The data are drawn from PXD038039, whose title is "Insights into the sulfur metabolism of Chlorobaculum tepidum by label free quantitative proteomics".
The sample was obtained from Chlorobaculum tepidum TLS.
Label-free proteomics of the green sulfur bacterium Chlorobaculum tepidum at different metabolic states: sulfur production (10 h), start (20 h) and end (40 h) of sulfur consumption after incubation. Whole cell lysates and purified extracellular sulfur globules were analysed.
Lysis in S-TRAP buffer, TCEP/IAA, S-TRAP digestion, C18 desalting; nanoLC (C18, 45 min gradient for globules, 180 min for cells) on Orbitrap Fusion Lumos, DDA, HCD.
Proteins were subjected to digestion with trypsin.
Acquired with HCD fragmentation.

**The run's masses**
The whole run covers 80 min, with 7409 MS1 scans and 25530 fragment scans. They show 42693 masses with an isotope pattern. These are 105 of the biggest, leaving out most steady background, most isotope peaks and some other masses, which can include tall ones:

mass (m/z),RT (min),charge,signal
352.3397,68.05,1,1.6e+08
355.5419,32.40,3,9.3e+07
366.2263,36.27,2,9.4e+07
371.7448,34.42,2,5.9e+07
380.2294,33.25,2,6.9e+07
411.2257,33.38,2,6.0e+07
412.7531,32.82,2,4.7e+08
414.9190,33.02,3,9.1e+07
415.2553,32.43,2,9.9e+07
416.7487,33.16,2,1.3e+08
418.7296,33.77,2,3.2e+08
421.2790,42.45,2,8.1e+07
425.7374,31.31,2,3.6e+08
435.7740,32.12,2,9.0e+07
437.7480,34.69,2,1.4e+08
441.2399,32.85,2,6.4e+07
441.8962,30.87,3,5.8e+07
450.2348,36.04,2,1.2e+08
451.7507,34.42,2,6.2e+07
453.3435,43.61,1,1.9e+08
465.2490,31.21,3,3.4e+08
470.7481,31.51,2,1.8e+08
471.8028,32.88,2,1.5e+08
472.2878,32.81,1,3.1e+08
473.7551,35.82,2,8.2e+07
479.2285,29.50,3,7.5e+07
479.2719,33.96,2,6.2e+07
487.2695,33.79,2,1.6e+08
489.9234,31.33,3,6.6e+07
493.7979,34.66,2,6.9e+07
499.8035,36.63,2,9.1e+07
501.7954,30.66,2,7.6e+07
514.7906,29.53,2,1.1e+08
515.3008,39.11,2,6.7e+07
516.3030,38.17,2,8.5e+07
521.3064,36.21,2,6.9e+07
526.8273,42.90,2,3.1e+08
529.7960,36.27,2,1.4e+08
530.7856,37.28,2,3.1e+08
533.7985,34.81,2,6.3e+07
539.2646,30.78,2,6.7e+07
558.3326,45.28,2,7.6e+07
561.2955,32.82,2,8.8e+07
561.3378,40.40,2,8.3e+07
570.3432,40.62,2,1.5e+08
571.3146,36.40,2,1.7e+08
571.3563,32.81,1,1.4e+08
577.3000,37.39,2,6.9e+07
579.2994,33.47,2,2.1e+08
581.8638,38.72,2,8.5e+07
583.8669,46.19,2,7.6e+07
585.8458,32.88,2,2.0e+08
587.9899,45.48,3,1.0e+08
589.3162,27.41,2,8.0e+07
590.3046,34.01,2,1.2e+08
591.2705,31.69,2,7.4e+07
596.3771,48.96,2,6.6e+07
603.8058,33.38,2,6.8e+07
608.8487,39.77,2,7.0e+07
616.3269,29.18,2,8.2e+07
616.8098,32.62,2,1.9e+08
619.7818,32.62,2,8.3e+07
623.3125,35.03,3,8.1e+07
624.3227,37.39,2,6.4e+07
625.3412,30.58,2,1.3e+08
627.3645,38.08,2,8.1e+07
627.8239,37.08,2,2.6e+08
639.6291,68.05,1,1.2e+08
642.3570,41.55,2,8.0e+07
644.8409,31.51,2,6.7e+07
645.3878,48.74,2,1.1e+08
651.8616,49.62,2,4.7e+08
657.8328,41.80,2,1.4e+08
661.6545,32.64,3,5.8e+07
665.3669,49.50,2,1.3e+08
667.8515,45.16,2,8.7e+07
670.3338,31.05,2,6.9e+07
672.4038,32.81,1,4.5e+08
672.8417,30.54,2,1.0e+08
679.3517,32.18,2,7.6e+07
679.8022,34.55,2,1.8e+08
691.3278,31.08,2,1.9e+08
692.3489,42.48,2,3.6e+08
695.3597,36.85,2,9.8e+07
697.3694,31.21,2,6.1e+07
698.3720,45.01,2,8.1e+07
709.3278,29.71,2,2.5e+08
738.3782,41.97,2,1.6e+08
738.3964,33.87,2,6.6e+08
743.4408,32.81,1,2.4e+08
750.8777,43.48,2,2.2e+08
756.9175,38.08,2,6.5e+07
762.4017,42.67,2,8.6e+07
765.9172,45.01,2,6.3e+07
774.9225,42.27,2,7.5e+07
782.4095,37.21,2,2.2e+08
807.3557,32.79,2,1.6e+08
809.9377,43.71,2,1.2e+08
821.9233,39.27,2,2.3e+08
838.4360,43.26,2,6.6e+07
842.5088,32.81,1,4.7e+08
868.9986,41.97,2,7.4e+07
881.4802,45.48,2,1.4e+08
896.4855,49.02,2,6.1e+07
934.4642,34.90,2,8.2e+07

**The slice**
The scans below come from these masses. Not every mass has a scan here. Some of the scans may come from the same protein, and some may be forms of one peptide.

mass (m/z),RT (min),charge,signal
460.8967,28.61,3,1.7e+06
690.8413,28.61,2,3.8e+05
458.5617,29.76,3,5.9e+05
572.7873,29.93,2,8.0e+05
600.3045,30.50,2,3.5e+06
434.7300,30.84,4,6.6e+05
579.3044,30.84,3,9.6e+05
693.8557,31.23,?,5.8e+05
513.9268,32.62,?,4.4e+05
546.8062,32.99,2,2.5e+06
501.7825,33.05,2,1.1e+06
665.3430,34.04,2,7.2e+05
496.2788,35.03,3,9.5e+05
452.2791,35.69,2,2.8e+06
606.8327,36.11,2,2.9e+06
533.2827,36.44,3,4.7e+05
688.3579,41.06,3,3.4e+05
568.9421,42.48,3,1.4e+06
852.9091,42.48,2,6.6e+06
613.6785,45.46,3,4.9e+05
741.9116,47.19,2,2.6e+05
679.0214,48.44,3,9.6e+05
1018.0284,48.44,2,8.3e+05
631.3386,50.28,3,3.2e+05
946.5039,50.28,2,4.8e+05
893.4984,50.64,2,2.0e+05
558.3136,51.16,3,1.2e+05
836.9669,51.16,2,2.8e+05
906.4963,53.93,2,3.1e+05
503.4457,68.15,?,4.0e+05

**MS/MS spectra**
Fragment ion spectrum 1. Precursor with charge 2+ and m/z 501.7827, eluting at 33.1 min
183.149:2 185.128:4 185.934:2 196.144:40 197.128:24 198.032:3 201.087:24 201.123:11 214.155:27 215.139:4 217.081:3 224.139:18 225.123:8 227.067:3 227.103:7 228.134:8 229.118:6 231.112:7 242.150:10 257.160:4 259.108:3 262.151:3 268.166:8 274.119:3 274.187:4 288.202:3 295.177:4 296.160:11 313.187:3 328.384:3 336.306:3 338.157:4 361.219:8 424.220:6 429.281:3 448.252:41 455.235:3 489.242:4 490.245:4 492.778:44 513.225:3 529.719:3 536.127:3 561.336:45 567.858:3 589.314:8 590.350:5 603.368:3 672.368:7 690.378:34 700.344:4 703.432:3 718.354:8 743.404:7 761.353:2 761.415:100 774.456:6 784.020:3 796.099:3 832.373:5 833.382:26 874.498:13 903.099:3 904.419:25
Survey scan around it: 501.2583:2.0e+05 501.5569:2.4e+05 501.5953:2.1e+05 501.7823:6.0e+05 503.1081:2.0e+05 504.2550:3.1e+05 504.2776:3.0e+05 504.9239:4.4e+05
Peptide matches: {"QLAELSSVR": 0.99}
Source protein: Bche/P-methylase family protein (CT1502, Q8KCC1)
Explained peaks:
185.128 internal-LA
201.087 internal-AE
201.123 internal-LS
214.155 a2
224.139 b2-H2O
225.123 b2-NH3
242.150 b2
257.160 y2-NH3
274.187 y2
295.177 b3-H2O
296.160 b3-NH3
313.187 b3
361.219 y3
424.220 b4-H2O
448.252 y4
492.778 p-H2O++
561.336 y5
672.368 y6-H2O
690.378 y6
743.404 y7-H2O
761.415 y7
874.498 y8

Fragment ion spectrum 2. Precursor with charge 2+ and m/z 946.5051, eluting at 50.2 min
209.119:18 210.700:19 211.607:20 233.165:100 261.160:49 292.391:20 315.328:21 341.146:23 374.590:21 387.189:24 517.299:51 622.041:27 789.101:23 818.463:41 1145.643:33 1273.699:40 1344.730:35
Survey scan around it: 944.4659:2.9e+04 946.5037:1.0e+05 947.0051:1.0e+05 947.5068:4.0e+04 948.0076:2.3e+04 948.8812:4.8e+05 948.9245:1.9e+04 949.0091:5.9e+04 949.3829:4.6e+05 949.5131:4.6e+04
Peptide matches: {"FLADTAGADVITSIIQEK": 0.90}
Source protein: GTPase HflX (hflX, Q8KCN0)
Explained peaks:
233.165 a2
261.160 b2
387.189 y3-NH3
517.299 y4
818.463 y7
1145.643 y10
1273.699 y12
1344.730 y13

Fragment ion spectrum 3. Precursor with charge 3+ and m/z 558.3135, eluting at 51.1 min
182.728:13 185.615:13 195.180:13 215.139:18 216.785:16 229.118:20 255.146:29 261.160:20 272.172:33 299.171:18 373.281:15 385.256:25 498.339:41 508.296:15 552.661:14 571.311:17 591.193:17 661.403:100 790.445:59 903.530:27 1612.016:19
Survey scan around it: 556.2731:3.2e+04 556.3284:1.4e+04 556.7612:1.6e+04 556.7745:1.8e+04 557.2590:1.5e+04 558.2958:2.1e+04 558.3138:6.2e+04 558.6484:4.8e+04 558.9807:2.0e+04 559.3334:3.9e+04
Peptide matches: {"TQVELAQLEYLLPR": 0.99}
Source protein: GTPase HflX (hflX, Q8KCN0)
Explained peaks:
229.118 internal-VE
255.146 y2-NH3
272.172 y2
385.256 y3
498.339 y4
571.311 b5
661.403 y5
790.445 y6
903.530 y7

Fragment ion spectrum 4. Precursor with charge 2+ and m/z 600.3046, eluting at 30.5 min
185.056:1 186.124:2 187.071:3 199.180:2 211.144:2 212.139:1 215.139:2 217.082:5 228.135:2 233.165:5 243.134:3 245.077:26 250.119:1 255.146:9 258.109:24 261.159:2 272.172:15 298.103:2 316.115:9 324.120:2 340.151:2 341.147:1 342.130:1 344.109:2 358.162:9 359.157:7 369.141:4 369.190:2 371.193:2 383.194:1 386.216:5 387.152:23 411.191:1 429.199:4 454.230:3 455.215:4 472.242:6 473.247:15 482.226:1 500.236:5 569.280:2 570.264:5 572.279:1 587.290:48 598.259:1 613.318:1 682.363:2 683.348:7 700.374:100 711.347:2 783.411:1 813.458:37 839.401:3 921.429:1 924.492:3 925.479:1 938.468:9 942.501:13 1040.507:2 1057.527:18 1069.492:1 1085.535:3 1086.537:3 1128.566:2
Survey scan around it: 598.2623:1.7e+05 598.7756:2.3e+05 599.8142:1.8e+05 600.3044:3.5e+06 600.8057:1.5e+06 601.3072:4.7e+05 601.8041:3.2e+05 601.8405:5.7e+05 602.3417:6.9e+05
Peptide matches: {"AADEILNSNPR": 0.99}
Source protein: 4-hydroxy-tetrahydrodipicolinate reductase (dapB, Q8KBD8)
Explained peaks:
187.071 internal-AD
215.139 internal-EI-CO
217.082 internal-DE-CO
228.135 internal-LN
243.134 internal-EI
245.077 internal-DE
255.146 y2-NH3
258.109 b3
272.172 y2
298.103 internal-ADE-H2O
316.115 internal-ADE
340.151 internal-DEI-H2O
358.162 internal-DEI
359.157 a4
369.141 b4-H2O
369.190 y3-NH3
386.216 y3
387.152 b4
429.199 internal-ADEI
472.242 a5
473.247 y4
482.226 b5-H2O
500.236 b5
569.280 y5-H2O
570.264 y5-NH3
587.290 y5
613.318 b6
682.363 y6-H2O
683.348 y6-NH3
700.374 y6
813.458 y7
924.492 y8-H2O
925.479 y8-NH3
942.501 y8
1040.507 y9-NH3
1057.527 y9
1128.566 y10

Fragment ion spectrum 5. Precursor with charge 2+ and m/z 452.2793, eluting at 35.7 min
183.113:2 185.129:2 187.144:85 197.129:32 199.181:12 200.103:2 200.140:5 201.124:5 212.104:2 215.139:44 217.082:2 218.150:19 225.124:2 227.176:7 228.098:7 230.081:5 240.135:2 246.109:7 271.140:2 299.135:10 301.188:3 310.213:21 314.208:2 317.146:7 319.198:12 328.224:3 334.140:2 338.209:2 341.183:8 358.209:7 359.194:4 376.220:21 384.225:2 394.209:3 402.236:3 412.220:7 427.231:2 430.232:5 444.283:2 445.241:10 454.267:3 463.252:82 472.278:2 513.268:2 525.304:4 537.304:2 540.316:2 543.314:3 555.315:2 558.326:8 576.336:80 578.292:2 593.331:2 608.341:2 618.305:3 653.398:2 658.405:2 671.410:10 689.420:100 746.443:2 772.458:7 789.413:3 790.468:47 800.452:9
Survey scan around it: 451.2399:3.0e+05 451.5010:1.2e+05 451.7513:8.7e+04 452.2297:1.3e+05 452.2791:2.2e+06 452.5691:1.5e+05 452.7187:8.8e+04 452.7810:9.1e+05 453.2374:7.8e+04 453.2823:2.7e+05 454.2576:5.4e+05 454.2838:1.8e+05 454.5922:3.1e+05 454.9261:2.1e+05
Peptide matches: {"LTLLSGTAK": 0.99}
Source protein: SpoU rRNA methylase family protein (CT1627, Q8KC03)
Explained peaks:
187.144 a2
197.129 b2-H2O
199.181 internal-LL-CO
200.140 y2-H2O
201.124 y2-NH3
215.139 b2
218.150 y2
227.176 internal-LL
228.098 internal-SGT-H2O
246.109 internal-SGT
301.188 y3-H2O
310.213 b3-H2O
314.208 internal-LLS
317.146 internal-SGTA
319.198 y3
328.224 b3
358.209 y4-H2O
359.194 y4-NH3
376.220 y4
445.241 y5-H2O
463.252 y5
558.326 y6-H2O
576.336 y6
671.410 y7-H2O
689.420 y7
772.458 y8-H2O
790.468 y8

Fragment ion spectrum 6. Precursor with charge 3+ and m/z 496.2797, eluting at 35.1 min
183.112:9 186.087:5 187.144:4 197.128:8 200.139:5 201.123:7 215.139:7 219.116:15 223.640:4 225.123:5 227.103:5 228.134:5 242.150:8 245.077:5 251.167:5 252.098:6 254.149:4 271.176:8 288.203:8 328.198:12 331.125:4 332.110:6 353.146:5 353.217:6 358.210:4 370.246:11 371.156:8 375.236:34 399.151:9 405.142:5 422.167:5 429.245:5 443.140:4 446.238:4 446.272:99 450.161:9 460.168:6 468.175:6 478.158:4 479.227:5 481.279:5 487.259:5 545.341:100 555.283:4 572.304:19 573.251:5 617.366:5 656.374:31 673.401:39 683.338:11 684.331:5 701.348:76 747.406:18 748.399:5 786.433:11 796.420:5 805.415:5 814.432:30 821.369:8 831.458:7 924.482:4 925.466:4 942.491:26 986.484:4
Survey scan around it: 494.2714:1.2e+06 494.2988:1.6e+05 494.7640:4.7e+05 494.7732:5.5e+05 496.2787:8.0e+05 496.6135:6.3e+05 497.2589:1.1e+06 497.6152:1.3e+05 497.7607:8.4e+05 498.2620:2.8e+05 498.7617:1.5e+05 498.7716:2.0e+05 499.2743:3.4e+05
Peptide matches: {"KLQSDELQVASIR": 0.99}
Source protein: 4-hydroxy-tetrahydrodipicolinate reductase (dapB, Q8KBD8)
Explained peaks:
183.112 internal-SI-H2O
200.139 internal-QV-CO
201.123 internal-SI
223.640 y4++
228.134 internal-QV
242.150 internal-LQ
245.077 internal-DE
271.176 y2-NH3
288.203 y2
328.198 y6-H2O++
331.125 internal-QSD
332.110 internal-SDE
353.217 b3-NH3
358.210 y3-NH3
370.246 b3
375.236 y3
429.245 y4-NH3
446.272 y4
460.168 internal-QSDE
545.341 y5
555.283 b5-NH3
572.304 b5
656.374 y6-NH3
673.401 y6
683.338 b6-H2O
701.348 b6
786.433 a7
796.420 b7-H2O
814.432 b7
924.482 b8-H2O
925.466 b8-NH3
942.491 b8

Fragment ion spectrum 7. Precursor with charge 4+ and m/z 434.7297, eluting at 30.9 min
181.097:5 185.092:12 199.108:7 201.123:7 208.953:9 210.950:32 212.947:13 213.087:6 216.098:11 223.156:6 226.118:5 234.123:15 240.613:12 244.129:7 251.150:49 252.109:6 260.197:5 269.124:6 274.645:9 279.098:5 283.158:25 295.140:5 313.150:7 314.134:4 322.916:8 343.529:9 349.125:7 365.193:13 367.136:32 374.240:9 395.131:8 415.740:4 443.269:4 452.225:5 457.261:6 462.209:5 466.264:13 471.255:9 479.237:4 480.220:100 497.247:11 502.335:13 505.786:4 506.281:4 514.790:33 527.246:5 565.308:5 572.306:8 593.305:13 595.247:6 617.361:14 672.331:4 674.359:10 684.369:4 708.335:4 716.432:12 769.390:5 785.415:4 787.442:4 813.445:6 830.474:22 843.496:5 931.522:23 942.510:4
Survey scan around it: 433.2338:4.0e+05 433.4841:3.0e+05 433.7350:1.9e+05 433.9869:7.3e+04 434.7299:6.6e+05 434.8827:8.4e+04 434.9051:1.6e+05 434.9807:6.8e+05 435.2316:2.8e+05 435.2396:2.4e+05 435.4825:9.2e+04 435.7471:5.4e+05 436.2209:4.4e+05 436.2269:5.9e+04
Peptide matches: {"IHNDIDPTNVDKNIK": 0.99}
Source protein: Acetolactate synthase (ilvB, Q8KER5)
Explained peaks:
181.097 internal-PT-H2O
185.092 internal-DP-CO
199.108 internal-PT
213.087 internal-DP
216.098 internal-TN
223.156 a2
240.613 b4++
244.129 internal-DK
251.150 b2
252.109 internal-HN
260.197 y2
295.140 internal-PTN-H2O
313.150 internal-PTN
314.134 internal-DPT
343.529 y9+++
365.193 b3
367.136 internal-HND
374.240 y3
415.740 y7++
452.225 a4
457.261 y8-H2O++
462.209 b4-H2O
466.264 y8++
471.255 internal-DKNI
480.220 b4
502.335 y4
505.786 y9-H2O++
506.281 y9-NH3++
514.790 y9++
527.246 internal-PTNVD
565.308 a5
572.306 y10++
593.305 b5
617.361 y5
708.335 b6
716.432 y6
813.445 y7-NH3
830.474 y7
931.522 y8

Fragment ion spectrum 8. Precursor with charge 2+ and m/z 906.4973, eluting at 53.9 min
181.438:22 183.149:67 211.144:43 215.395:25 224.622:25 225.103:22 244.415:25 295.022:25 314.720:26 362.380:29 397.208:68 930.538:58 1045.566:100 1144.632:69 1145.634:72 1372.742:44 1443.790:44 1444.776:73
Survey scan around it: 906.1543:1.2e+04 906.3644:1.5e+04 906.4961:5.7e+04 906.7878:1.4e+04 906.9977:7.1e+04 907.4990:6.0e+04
Peptide matches: unknown

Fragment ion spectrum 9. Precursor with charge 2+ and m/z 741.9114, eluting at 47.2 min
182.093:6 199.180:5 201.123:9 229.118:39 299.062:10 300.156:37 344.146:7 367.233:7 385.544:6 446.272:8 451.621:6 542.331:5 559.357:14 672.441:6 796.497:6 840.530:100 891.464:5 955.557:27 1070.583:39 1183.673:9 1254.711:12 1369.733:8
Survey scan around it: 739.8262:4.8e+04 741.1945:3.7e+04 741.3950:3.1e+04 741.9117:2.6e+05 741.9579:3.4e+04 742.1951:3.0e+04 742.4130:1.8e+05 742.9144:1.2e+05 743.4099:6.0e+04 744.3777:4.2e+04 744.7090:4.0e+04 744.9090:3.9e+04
Peptide matches: {"IDALDDPAILTGLR": 0.99}
Source protein: GTPase HflX (hflX, Q8KCN0)
Explained peaks:
201.123 a2
229.118 b2
300.156 b3
344.146 internal-LDD
446.272 y4
542.331 y5-NH3
559.357 y5
672.441 y6
840.530 y8
955.557 y9
1070.583 y10
1183.673 y11
1254.711 y12
1369.733 y13

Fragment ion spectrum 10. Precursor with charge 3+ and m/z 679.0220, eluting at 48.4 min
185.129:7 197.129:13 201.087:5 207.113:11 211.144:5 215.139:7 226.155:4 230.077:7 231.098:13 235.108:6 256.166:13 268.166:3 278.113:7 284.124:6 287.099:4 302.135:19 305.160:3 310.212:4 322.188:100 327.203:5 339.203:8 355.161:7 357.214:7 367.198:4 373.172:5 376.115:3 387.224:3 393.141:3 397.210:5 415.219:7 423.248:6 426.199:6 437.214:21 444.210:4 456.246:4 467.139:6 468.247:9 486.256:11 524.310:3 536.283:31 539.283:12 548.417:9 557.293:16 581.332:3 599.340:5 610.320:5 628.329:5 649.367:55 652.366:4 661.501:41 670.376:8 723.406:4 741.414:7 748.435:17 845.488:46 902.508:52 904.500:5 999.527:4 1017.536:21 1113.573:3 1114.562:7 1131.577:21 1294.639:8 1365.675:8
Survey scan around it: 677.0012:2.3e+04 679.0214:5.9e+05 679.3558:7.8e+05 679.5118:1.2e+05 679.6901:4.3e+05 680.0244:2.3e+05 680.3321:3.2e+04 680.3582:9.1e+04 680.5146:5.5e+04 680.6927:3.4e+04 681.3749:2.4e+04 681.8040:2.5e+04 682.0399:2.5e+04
Peptide matches: {"AAITEALAYNDGPVLVDFR": 0.99}
Source protein: Acetolactate synthase (ilvB, Q8KER5)
Explained peaks:
185.129 internal-AI
197.129 internal-PV
201.087 internal-EA
207.113 internal-AY-CO
215.139 internal-IT
230.077 internal-ND
231.098 internal-TE
235.108 internal-AY
256.166 b3
278.113 internal-YN
284.124 internal-TEA-H2O
287.099 internal-NDG
302.135 internal-TEA
305.160 y2-NH3
310.212 internal-PVL
322.188 y2
339.203 b4-H2O
357.214 b4
393.141 internal-YND
415.219 internal-AITE
423.248 y7++
437.214 y3
468.247 b5-H2O
486.256 b5
524.310 internal-PVLVD
536.283 y4
539.283 b6-H2O
557.293 b6
649.367 y5
652.366 b7-H2O
670.376 b7
723.406 b8-H2O
741.414 b8
748.435 y6
845.488 y7
902.508 y8
999.527 y9-H2O
1017.536 y9
1113.573 y10-H2O
1114.562 y10-NH3
1131.577 y10
1294.639 y11
1365.675 y12

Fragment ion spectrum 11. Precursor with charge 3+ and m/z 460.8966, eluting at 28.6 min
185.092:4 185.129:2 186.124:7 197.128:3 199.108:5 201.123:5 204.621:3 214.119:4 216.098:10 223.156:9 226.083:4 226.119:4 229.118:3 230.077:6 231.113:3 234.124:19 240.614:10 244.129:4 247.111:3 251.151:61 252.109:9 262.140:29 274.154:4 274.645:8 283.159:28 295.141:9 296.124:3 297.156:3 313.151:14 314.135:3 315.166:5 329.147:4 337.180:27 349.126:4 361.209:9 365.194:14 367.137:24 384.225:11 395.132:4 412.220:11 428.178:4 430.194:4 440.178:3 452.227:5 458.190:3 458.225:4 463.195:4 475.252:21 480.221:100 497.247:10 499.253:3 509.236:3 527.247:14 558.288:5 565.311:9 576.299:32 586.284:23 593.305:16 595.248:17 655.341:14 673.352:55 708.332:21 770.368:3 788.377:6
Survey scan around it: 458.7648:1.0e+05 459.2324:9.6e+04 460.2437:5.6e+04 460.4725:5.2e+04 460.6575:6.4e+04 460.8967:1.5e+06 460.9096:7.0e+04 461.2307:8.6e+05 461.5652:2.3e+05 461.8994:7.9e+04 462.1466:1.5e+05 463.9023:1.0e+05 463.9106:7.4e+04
Compared with scan 7, this peptide measures about 355.22 Da lighter. Shared peaks include scan 7's b2, b3, b4, b4++, b5 and b6. Shifted by that mass, divided by the ion's charge: that scan's y5 to 262.140 (y2 here), y6 to 361.209 (y3 here), y7 to 475.252 (y4 here), y8 to 576.299 (y5 here), y9++ to 337.180 (y6++ here).
Peptide matches: {"IHNDIDPTNVDK": 0.99}
Source protein: Acetolactate synthase (ilvB, Q8KER5)
Explained peaks:
186.124 internal-NV-CO
199.108 internal-PT
201.123 internal-DI-CO
214.119 internal-NV
216.098 internal-TN
223.156 a2
229.118 internal-DI
230.077 internal-ND
240.614 b4++
244.129 y2-H2O
251.151 b2
252.109 internal-HN
262.140 y2
295.141 internal-PTN-H2O
296.124 internal-DPT-H2O
297.156 b5++
313.151 internal-PTN
314.135 internal-DPT
315.166 internal-TNV
329.147 internal-NVD
337.180 y6++
361.209 y3
365.194 b3
367.137 internal-HND
412.220 internal-PTNV
428.178 internal-DPTN
430.194 internal-TNVD
452.227 a4
458.190 internal-NDID
458.225 y4-NH3
463.195 b4-NH3
475.252 y4
480.221 b4
527.247 internal-PTNVD
558.288 y5-H2O
565.311 a5
576.299 y5
593.305 b5
655.341 y6-H2O
673.352 y6
708.332 b6
770.368 y7-H2O
788.377 y7

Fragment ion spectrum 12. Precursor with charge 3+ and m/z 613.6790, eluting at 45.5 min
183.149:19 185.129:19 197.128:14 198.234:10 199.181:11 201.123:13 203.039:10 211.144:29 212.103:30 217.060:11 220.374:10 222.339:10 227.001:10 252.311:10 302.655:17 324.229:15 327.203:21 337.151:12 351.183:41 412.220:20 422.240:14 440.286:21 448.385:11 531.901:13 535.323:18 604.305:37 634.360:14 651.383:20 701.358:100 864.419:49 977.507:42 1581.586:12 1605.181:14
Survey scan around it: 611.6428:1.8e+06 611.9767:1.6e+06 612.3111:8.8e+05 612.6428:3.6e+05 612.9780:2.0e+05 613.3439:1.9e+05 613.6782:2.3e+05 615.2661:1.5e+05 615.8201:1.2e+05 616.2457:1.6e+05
Peptide matches: {"LAAALPNPILYPPTGSSR at M+1": 0.90}
Source protein: Biosynthetic peptidoglycan transglycosylase (mtgA, Q8KAX6)
Explained peaks:
183.149 internal-LP-CO
185.129 b2
211.144 internal-LP
212.103 internal-PN
302.655 y6++
324.229 internal-PIL
327.203 b4
351.183 y7++
422.240 internal-LPNP
440.286 b5
535.323 internal-PNPIL
604.305 y6
634.360 b7-NH3
651.383 b7
701.358 y7
864.419 y8
977.507 y9

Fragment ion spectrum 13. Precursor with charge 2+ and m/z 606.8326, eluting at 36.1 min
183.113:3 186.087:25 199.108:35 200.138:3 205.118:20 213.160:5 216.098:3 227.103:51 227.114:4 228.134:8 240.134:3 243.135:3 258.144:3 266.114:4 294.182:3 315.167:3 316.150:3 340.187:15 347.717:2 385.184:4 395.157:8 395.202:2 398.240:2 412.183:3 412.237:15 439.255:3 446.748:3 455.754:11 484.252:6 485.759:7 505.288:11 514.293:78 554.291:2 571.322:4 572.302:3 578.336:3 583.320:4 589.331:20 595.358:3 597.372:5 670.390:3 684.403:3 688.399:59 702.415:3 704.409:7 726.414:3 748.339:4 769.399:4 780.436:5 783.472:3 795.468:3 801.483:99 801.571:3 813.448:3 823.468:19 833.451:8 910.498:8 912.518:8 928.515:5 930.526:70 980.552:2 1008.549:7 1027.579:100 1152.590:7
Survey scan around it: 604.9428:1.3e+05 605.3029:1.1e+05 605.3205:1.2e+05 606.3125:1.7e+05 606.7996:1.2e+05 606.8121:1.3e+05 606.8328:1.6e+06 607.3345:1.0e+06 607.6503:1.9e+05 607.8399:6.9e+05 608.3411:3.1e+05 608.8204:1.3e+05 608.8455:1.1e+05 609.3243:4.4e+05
Peptide matches: {"ANPEIVRVESV": 0.99}
Source protein: NifU protein, putative (CT1786, Q8KBK1)
Explained peaks:
186.087 b2
199.108 internal-PE-CO
205.118 y2
213.160 internal-IV
227.103 internal-PE
243.135 internal-EI
266.114 b3-NH3
316.150 y3-H2O
340.187 internal-PEI
395.157 b4-NH3
412.183 b4
439.255 internal-PEIV
505.288 y9-H2O++
514.293 y9++
572.302 y5-NH3
589.331 y5
595.358 internal-PEIVR
670.390 y6-H2O
688.399 y6
780.436 b7
783.472 y7-H2O
801.483 y7
912.518 y8-H2O
930.526 y8
980.552 a9
1008.549 b9
1027.579 y9

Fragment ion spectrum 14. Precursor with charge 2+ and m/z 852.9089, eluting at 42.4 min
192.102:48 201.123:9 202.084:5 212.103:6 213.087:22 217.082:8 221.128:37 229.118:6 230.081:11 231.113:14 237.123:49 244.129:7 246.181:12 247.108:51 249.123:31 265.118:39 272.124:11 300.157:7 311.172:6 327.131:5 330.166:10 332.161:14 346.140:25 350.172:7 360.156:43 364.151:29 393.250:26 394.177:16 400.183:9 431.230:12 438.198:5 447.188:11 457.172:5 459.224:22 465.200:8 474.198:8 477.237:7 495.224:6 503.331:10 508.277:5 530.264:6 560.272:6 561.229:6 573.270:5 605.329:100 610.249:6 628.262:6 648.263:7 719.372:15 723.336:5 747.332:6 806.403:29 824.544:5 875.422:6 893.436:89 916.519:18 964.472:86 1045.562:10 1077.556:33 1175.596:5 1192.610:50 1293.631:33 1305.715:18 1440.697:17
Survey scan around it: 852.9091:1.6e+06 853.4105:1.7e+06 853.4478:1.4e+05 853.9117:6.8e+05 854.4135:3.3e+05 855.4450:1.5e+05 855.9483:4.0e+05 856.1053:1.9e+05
Peptide matches: {"YTFTDLASSNPDFVK": 0.99}
Source protein: Acetolactate synthase (ilvB, Q8KER5)
Explained peaks:
201.123 internal-DL-CO
202.084 internal-SN
212.103 internal-NP
213.087 internal-PD
217.082 internal-TD
221.128 internal-TF-CO
229.118 internal-DL
231.113 internal-TF-H2O
237.123 a2
246.181 y2
247.108 b2-H2O
249.123 internal-TF
265.118 b2
300.157 internal-DLA
327.131 internal-NPD
330.166 internal-TDL
332.161 internal-TFT-H2O
346.140 internal-FTD-H2O
350.172 internal-TFT
360.156 internal-PDF
364.151 internal-FTD
393.250 y3
394.177 b3-H2O
459.224 internal-PDFV
465.200 internal-TFTD
474.198 internal-NPDF
477.237 internal-FTDL
495.224 b4-H2O
508.277 y4
605.329 y5
610.249 b5-H2O
628.262 b5
719.372 y6
723.336 b6-H2O
806.403 y7
875.422 y8-H2O
893.436 y8
964.472 y9
1077.556 y10
1293.631 y12
1440.697 y13

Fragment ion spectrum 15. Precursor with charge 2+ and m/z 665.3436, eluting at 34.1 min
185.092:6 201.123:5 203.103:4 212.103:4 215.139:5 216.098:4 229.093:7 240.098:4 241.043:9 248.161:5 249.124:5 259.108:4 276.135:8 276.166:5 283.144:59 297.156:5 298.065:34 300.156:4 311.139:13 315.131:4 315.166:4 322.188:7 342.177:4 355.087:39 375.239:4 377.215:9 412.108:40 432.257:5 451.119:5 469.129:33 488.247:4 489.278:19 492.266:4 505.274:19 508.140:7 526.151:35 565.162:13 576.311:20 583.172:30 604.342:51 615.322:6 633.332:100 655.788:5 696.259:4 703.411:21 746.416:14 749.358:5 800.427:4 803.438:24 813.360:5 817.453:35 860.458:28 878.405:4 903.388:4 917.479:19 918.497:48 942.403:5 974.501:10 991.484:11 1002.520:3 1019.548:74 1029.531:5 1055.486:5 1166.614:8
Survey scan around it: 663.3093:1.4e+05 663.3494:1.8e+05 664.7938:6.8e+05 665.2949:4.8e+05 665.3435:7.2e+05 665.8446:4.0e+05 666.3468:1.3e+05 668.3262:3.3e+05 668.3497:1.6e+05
Peptide matches: {"YFTTNVVQTTR": 0.99}
Source protein: Bche/P-methylase family protein (CT1502, Q8KCC1)
Explained peaks:
276.166 y2
283.144 a2
297.156 internal-TNV-H2O
311.139 b2
315.166 internal-TNV
377.215 y3
488.247 y4-NH3
505.274 y4
604.342 y5
703.411 y6
800.427 y7-NH3
817.453 y7
918.497 y8
1002.520 y9-NH3
1019.548 y9
1166.614 y10

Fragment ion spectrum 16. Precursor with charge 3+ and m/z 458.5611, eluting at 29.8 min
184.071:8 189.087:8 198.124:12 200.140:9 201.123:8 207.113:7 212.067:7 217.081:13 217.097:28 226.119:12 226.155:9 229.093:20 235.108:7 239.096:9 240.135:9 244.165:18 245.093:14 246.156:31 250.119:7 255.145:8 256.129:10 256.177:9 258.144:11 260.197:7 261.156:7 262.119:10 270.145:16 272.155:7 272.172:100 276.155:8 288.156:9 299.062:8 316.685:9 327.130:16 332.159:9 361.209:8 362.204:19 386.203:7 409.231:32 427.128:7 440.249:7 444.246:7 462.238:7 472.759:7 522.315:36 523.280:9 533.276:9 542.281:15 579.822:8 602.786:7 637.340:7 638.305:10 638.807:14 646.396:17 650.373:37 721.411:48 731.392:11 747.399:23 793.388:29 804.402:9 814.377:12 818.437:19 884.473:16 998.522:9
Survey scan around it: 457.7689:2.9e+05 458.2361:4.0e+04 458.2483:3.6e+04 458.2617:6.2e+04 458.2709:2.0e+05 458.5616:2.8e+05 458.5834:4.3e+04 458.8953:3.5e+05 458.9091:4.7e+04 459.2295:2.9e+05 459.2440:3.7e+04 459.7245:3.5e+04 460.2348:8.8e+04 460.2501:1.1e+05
Peptide matches: {"FNNNYAQLHPR": 0.99}
Source protein: Hydrogenase/sulfur reductase, alpha subunit (hydA, Q8KB95)
Explained peaks:
245.093 b2-NH3
255.145 y2-NH3
262.119 b2
272.172 y2
361.209 y6++
409.231 y3
522.315 y4
650.373 y5
721.411 y6
884.473 y7
998.522 y8

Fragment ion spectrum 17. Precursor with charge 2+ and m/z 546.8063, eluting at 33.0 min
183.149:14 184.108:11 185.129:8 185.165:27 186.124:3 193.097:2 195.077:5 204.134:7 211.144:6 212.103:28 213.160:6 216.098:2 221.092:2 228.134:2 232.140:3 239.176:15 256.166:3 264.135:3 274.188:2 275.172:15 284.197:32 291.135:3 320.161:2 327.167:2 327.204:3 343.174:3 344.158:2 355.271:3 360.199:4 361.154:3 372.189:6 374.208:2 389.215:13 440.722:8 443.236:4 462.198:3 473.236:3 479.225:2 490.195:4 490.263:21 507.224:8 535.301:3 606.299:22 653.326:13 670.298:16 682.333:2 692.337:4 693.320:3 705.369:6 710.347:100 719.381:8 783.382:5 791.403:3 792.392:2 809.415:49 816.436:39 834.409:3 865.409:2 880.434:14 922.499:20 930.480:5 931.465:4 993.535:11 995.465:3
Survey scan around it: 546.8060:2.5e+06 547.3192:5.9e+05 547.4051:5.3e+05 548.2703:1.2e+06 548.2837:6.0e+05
Peptide matches: {"VALVGYTNAGK": 0.99}
Source protein: GTPase HflX (hflX, Q8KCN0)
Explained peaks:
185.129 internal-AL
185.165 internal-LV-CO
186.124 y2-H2O
193.097 internal-GY-CO
204.134 y2
213.160 internal-LV
216.098 internal-TN
221.092 internal-GY
275.172 y3
284.197 b3
320.161 internal-VGY
327.167 y6++
344.158 internal-TNAG
372.189 y4-NH3
389.215 y4
473.236 y5-NH3
490.263 y5
653.326 y6
692.337 y7-H2O
693.320 y7-NH3
710.347 y7
791.403 y8-H2O
792.392 y8-NH3
809.415 y8
922.499 y9
993.535 y10

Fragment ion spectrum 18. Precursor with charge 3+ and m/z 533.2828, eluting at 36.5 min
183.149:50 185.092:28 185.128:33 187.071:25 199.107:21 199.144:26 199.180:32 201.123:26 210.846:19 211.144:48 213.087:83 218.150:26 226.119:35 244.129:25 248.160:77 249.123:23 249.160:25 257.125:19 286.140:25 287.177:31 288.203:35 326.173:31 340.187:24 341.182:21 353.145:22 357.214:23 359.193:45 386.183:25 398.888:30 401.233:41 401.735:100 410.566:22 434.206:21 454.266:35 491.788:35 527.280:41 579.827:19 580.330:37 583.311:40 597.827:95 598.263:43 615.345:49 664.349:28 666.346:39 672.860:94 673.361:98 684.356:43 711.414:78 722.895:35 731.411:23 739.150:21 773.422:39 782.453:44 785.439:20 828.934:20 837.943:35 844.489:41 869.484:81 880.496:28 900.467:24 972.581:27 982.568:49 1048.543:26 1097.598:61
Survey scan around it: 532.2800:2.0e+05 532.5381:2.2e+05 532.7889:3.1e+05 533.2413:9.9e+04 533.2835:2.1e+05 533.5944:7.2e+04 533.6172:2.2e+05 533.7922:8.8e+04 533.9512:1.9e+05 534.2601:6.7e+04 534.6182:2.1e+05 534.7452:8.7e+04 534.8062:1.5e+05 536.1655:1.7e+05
Peptide matches: {"QGAFPDLSAPRPVDK": 0.98}
Source protein: Bche/P-methylase family protein (CT1502, Q8KCC1)
Explained peaks:
244.129 y2-H2O
257.125 b3
326.173 internal-PDL
386.183 b4-H2O
491.788 y9++
527.280 p-H2O+++
597.827 y11++
598.263 b6-H2O
711.414 y6
782.453 y7
869.484 y8
982.568 y9
1097.598 y10

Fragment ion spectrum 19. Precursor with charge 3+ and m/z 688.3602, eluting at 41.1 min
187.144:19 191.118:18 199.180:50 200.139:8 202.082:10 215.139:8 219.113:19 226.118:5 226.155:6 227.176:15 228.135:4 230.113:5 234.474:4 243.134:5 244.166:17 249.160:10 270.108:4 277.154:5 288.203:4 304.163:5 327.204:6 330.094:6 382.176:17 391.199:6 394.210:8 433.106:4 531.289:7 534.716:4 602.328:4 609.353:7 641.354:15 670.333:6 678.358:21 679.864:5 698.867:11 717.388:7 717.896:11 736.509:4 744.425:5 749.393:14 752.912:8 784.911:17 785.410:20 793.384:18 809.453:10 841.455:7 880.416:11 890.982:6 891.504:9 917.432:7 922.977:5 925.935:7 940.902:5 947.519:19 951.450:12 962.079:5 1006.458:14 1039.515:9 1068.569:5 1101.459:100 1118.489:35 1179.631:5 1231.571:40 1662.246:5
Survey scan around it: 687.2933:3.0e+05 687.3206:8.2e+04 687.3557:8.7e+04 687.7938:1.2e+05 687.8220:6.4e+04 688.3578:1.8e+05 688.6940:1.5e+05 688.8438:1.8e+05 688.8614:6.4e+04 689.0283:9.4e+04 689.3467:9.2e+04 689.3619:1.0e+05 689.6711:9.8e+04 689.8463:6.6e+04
Peptide matches: {"AFYLATN(deam)GRPGPVLVDM(ox)PK": 0.70, "AFYLATN(deam)GRP(ox)GPVLVDMPK": 0.25}
Source protein: Acetolactate synthase (ilvB, Q8KER5)
Explained peaks, taking the likeliest candidate:
191.118 a2
219.113 b2
226.155 y2-H2O
244.166 y2
327.204 y3-CH4SO
382.176 b3
391.199 y3
609.353 y12-CH4SO++
641.354 y12++
698.867 y13++
717.388 y14-CH4SO++
717.896 y14-CH4SO++ isotope
749.393 y14++
752.912 y15-CH4SO++
784.911 y15++
785.410 y15++ isotope
809.453 y16-CH4SO++
841.455 y16++
890.982 y17-CH4SO++
922.977 y17++
1068.569 y10

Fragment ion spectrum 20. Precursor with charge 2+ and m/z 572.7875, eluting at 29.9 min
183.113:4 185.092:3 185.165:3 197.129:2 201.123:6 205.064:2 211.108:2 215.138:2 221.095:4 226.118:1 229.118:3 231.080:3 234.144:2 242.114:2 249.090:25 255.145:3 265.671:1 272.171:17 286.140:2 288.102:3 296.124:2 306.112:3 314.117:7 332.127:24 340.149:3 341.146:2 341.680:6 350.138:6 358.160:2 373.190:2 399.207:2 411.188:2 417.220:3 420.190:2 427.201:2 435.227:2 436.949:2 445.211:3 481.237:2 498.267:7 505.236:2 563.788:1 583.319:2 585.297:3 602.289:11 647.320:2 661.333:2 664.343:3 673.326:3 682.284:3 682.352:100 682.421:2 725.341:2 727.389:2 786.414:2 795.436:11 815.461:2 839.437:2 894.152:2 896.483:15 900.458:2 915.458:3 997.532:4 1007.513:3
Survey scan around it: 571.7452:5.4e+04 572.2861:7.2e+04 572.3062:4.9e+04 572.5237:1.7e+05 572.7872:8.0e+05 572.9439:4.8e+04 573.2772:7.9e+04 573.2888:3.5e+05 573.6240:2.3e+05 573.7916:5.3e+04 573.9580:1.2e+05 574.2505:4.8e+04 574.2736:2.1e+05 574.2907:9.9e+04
Peptide matches: {"M(ox)TTIPSPEPR": 0.99}
Source protein: GTPase HflX (hflX, Q8KCN0)
Explained peaks:
185.092 b2-CH4SO
197.129 internal-TI-H2O
215.138 internal-TI
221.095 a2
231.080 b2-H2O
249.090 b2
255.145 y2-NH3
272.171 y2
286.140 b3-CH4SO
332.127 b3-H2O
341.680 y6++
350.138 b3
411.188 internal-PSPE
445.211 b4-H2O
481.237 y4-NH3
498.267 y4
585.297 y5
664.343 y6-H2O
682.352 y6
795.436 y7
896.483 y8
997.532 y9

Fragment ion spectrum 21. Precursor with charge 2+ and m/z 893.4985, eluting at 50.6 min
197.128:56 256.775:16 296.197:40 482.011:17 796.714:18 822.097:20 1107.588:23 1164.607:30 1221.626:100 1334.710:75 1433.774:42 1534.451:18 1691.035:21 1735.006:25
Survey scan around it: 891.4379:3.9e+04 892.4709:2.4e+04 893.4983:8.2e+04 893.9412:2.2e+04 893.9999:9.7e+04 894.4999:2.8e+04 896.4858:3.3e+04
Peptide matches: {"GVPVVLGGPYVSIFPER": 0.90}
Source protein: Bche/P-methylase family protein (CT1502, Q8KCC1)
Explained peaks:
197.128 internal-VP
296.197 internal-VPV
1107.588 y9
1164.607 y10
1221.626 y11
1334.710 y12
1433.774 y13

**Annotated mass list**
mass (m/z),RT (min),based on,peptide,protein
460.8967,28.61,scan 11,IHNDIDPTNVDK,ilvB
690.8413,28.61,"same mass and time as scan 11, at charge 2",IHNDIDPTNVDK,ilvB
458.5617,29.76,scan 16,FNNNYAQLHPR,hydA
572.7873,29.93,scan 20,M(ox)TTIPSPEPR,hflX
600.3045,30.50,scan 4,AADEILNSNPR,dapB
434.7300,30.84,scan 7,IHNDIDPTNVDKNIK,ilvB
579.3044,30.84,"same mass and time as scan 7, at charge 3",IHNDIDPTNVDKNIK,ilvB
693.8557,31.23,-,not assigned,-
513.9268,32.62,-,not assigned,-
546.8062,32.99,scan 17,VALVGYTNAGK,hflX
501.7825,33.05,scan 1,QLAELSSVR,Bche/P-methylase family protein (Q8KCC1)
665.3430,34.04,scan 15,YFTTNVVQTTR,Bche/P-methylase family protein (Q8KCC1)
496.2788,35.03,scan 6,KLQSDELQVASIR,dapB
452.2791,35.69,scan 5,LTLLSGTAK,SpoU rRNA methylase family protein (Q8KC03)
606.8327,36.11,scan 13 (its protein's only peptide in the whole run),ANPEIVRVESV,"NifU protein, putative (Q8KBK1) (rests on one peptide)"
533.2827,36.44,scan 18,QGAFPDLSAPRPVDK,Bche/P-methylase family protein (Q8KCC1)
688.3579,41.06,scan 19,AFYLATN(deam)GRPGPVLVDM(ox)PK (site uncertain),ilvB
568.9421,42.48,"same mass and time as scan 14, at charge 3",YTFTDLASSNPDFVK,ilvB
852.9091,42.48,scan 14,YTFTDLASSNPDFVK,ilvB
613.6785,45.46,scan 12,LAAALPNPILYPPTGSSR at M+1,mtgA
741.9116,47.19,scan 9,IDALDDPAILTGLR,hflX
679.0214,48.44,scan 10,AAITEALAYNDGPVLVDFR,ilvB
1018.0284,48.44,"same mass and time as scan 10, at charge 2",AAITEALAYNDGPVLVDFR,ilvB
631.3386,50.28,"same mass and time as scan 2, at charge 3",FLADTAGADVITSIIQEK,hflX
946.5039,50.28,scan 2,FLADTAGADVITSIIQEK,hflX
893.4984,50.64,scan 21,GVPVVLGGPYVSIFPER,Bche/P-methylase family protein (Q8KCC1)
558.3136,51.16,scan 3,TQVELAQLEYLLPR,hflX
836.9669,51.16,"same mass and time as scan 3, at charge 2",TQVELAQLEYLLPR,hflX
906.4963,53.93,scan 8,not assigned,-
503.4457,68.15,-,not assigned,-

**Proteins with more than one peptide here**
- Scans 1, 15, 18 and 21: 4 peptides of Bche/P-methylase family protein (CT1502, Q8KCC1). These scans cover residues 72-88, 123-137, 145-155 and 426-434 of its 434 residues.
- Scans 2, 3, 9, 17 and 20: 5 peptides of GTPase HflX (hflX, Q8KCN0). These scans cover residues 1-10, 38-55, 128-141, 204-214 and 324-337 of its 441 residues.
- Scans 4 and 6: 2 peptides of 4-hydroxy-tetrahydrodipicolinate reductase (dapB, Q8KBD8). These scans cover residues 149-159 and 172-184 of its 249 residues.
- Scans 7, 10, 11, 14 and 19: 5 peptides of Acetolactate synthase (ilvB, Q8KER5). These scans cover residues 149-167, 303-317, 490-504 and 524-542 of its 573 residues.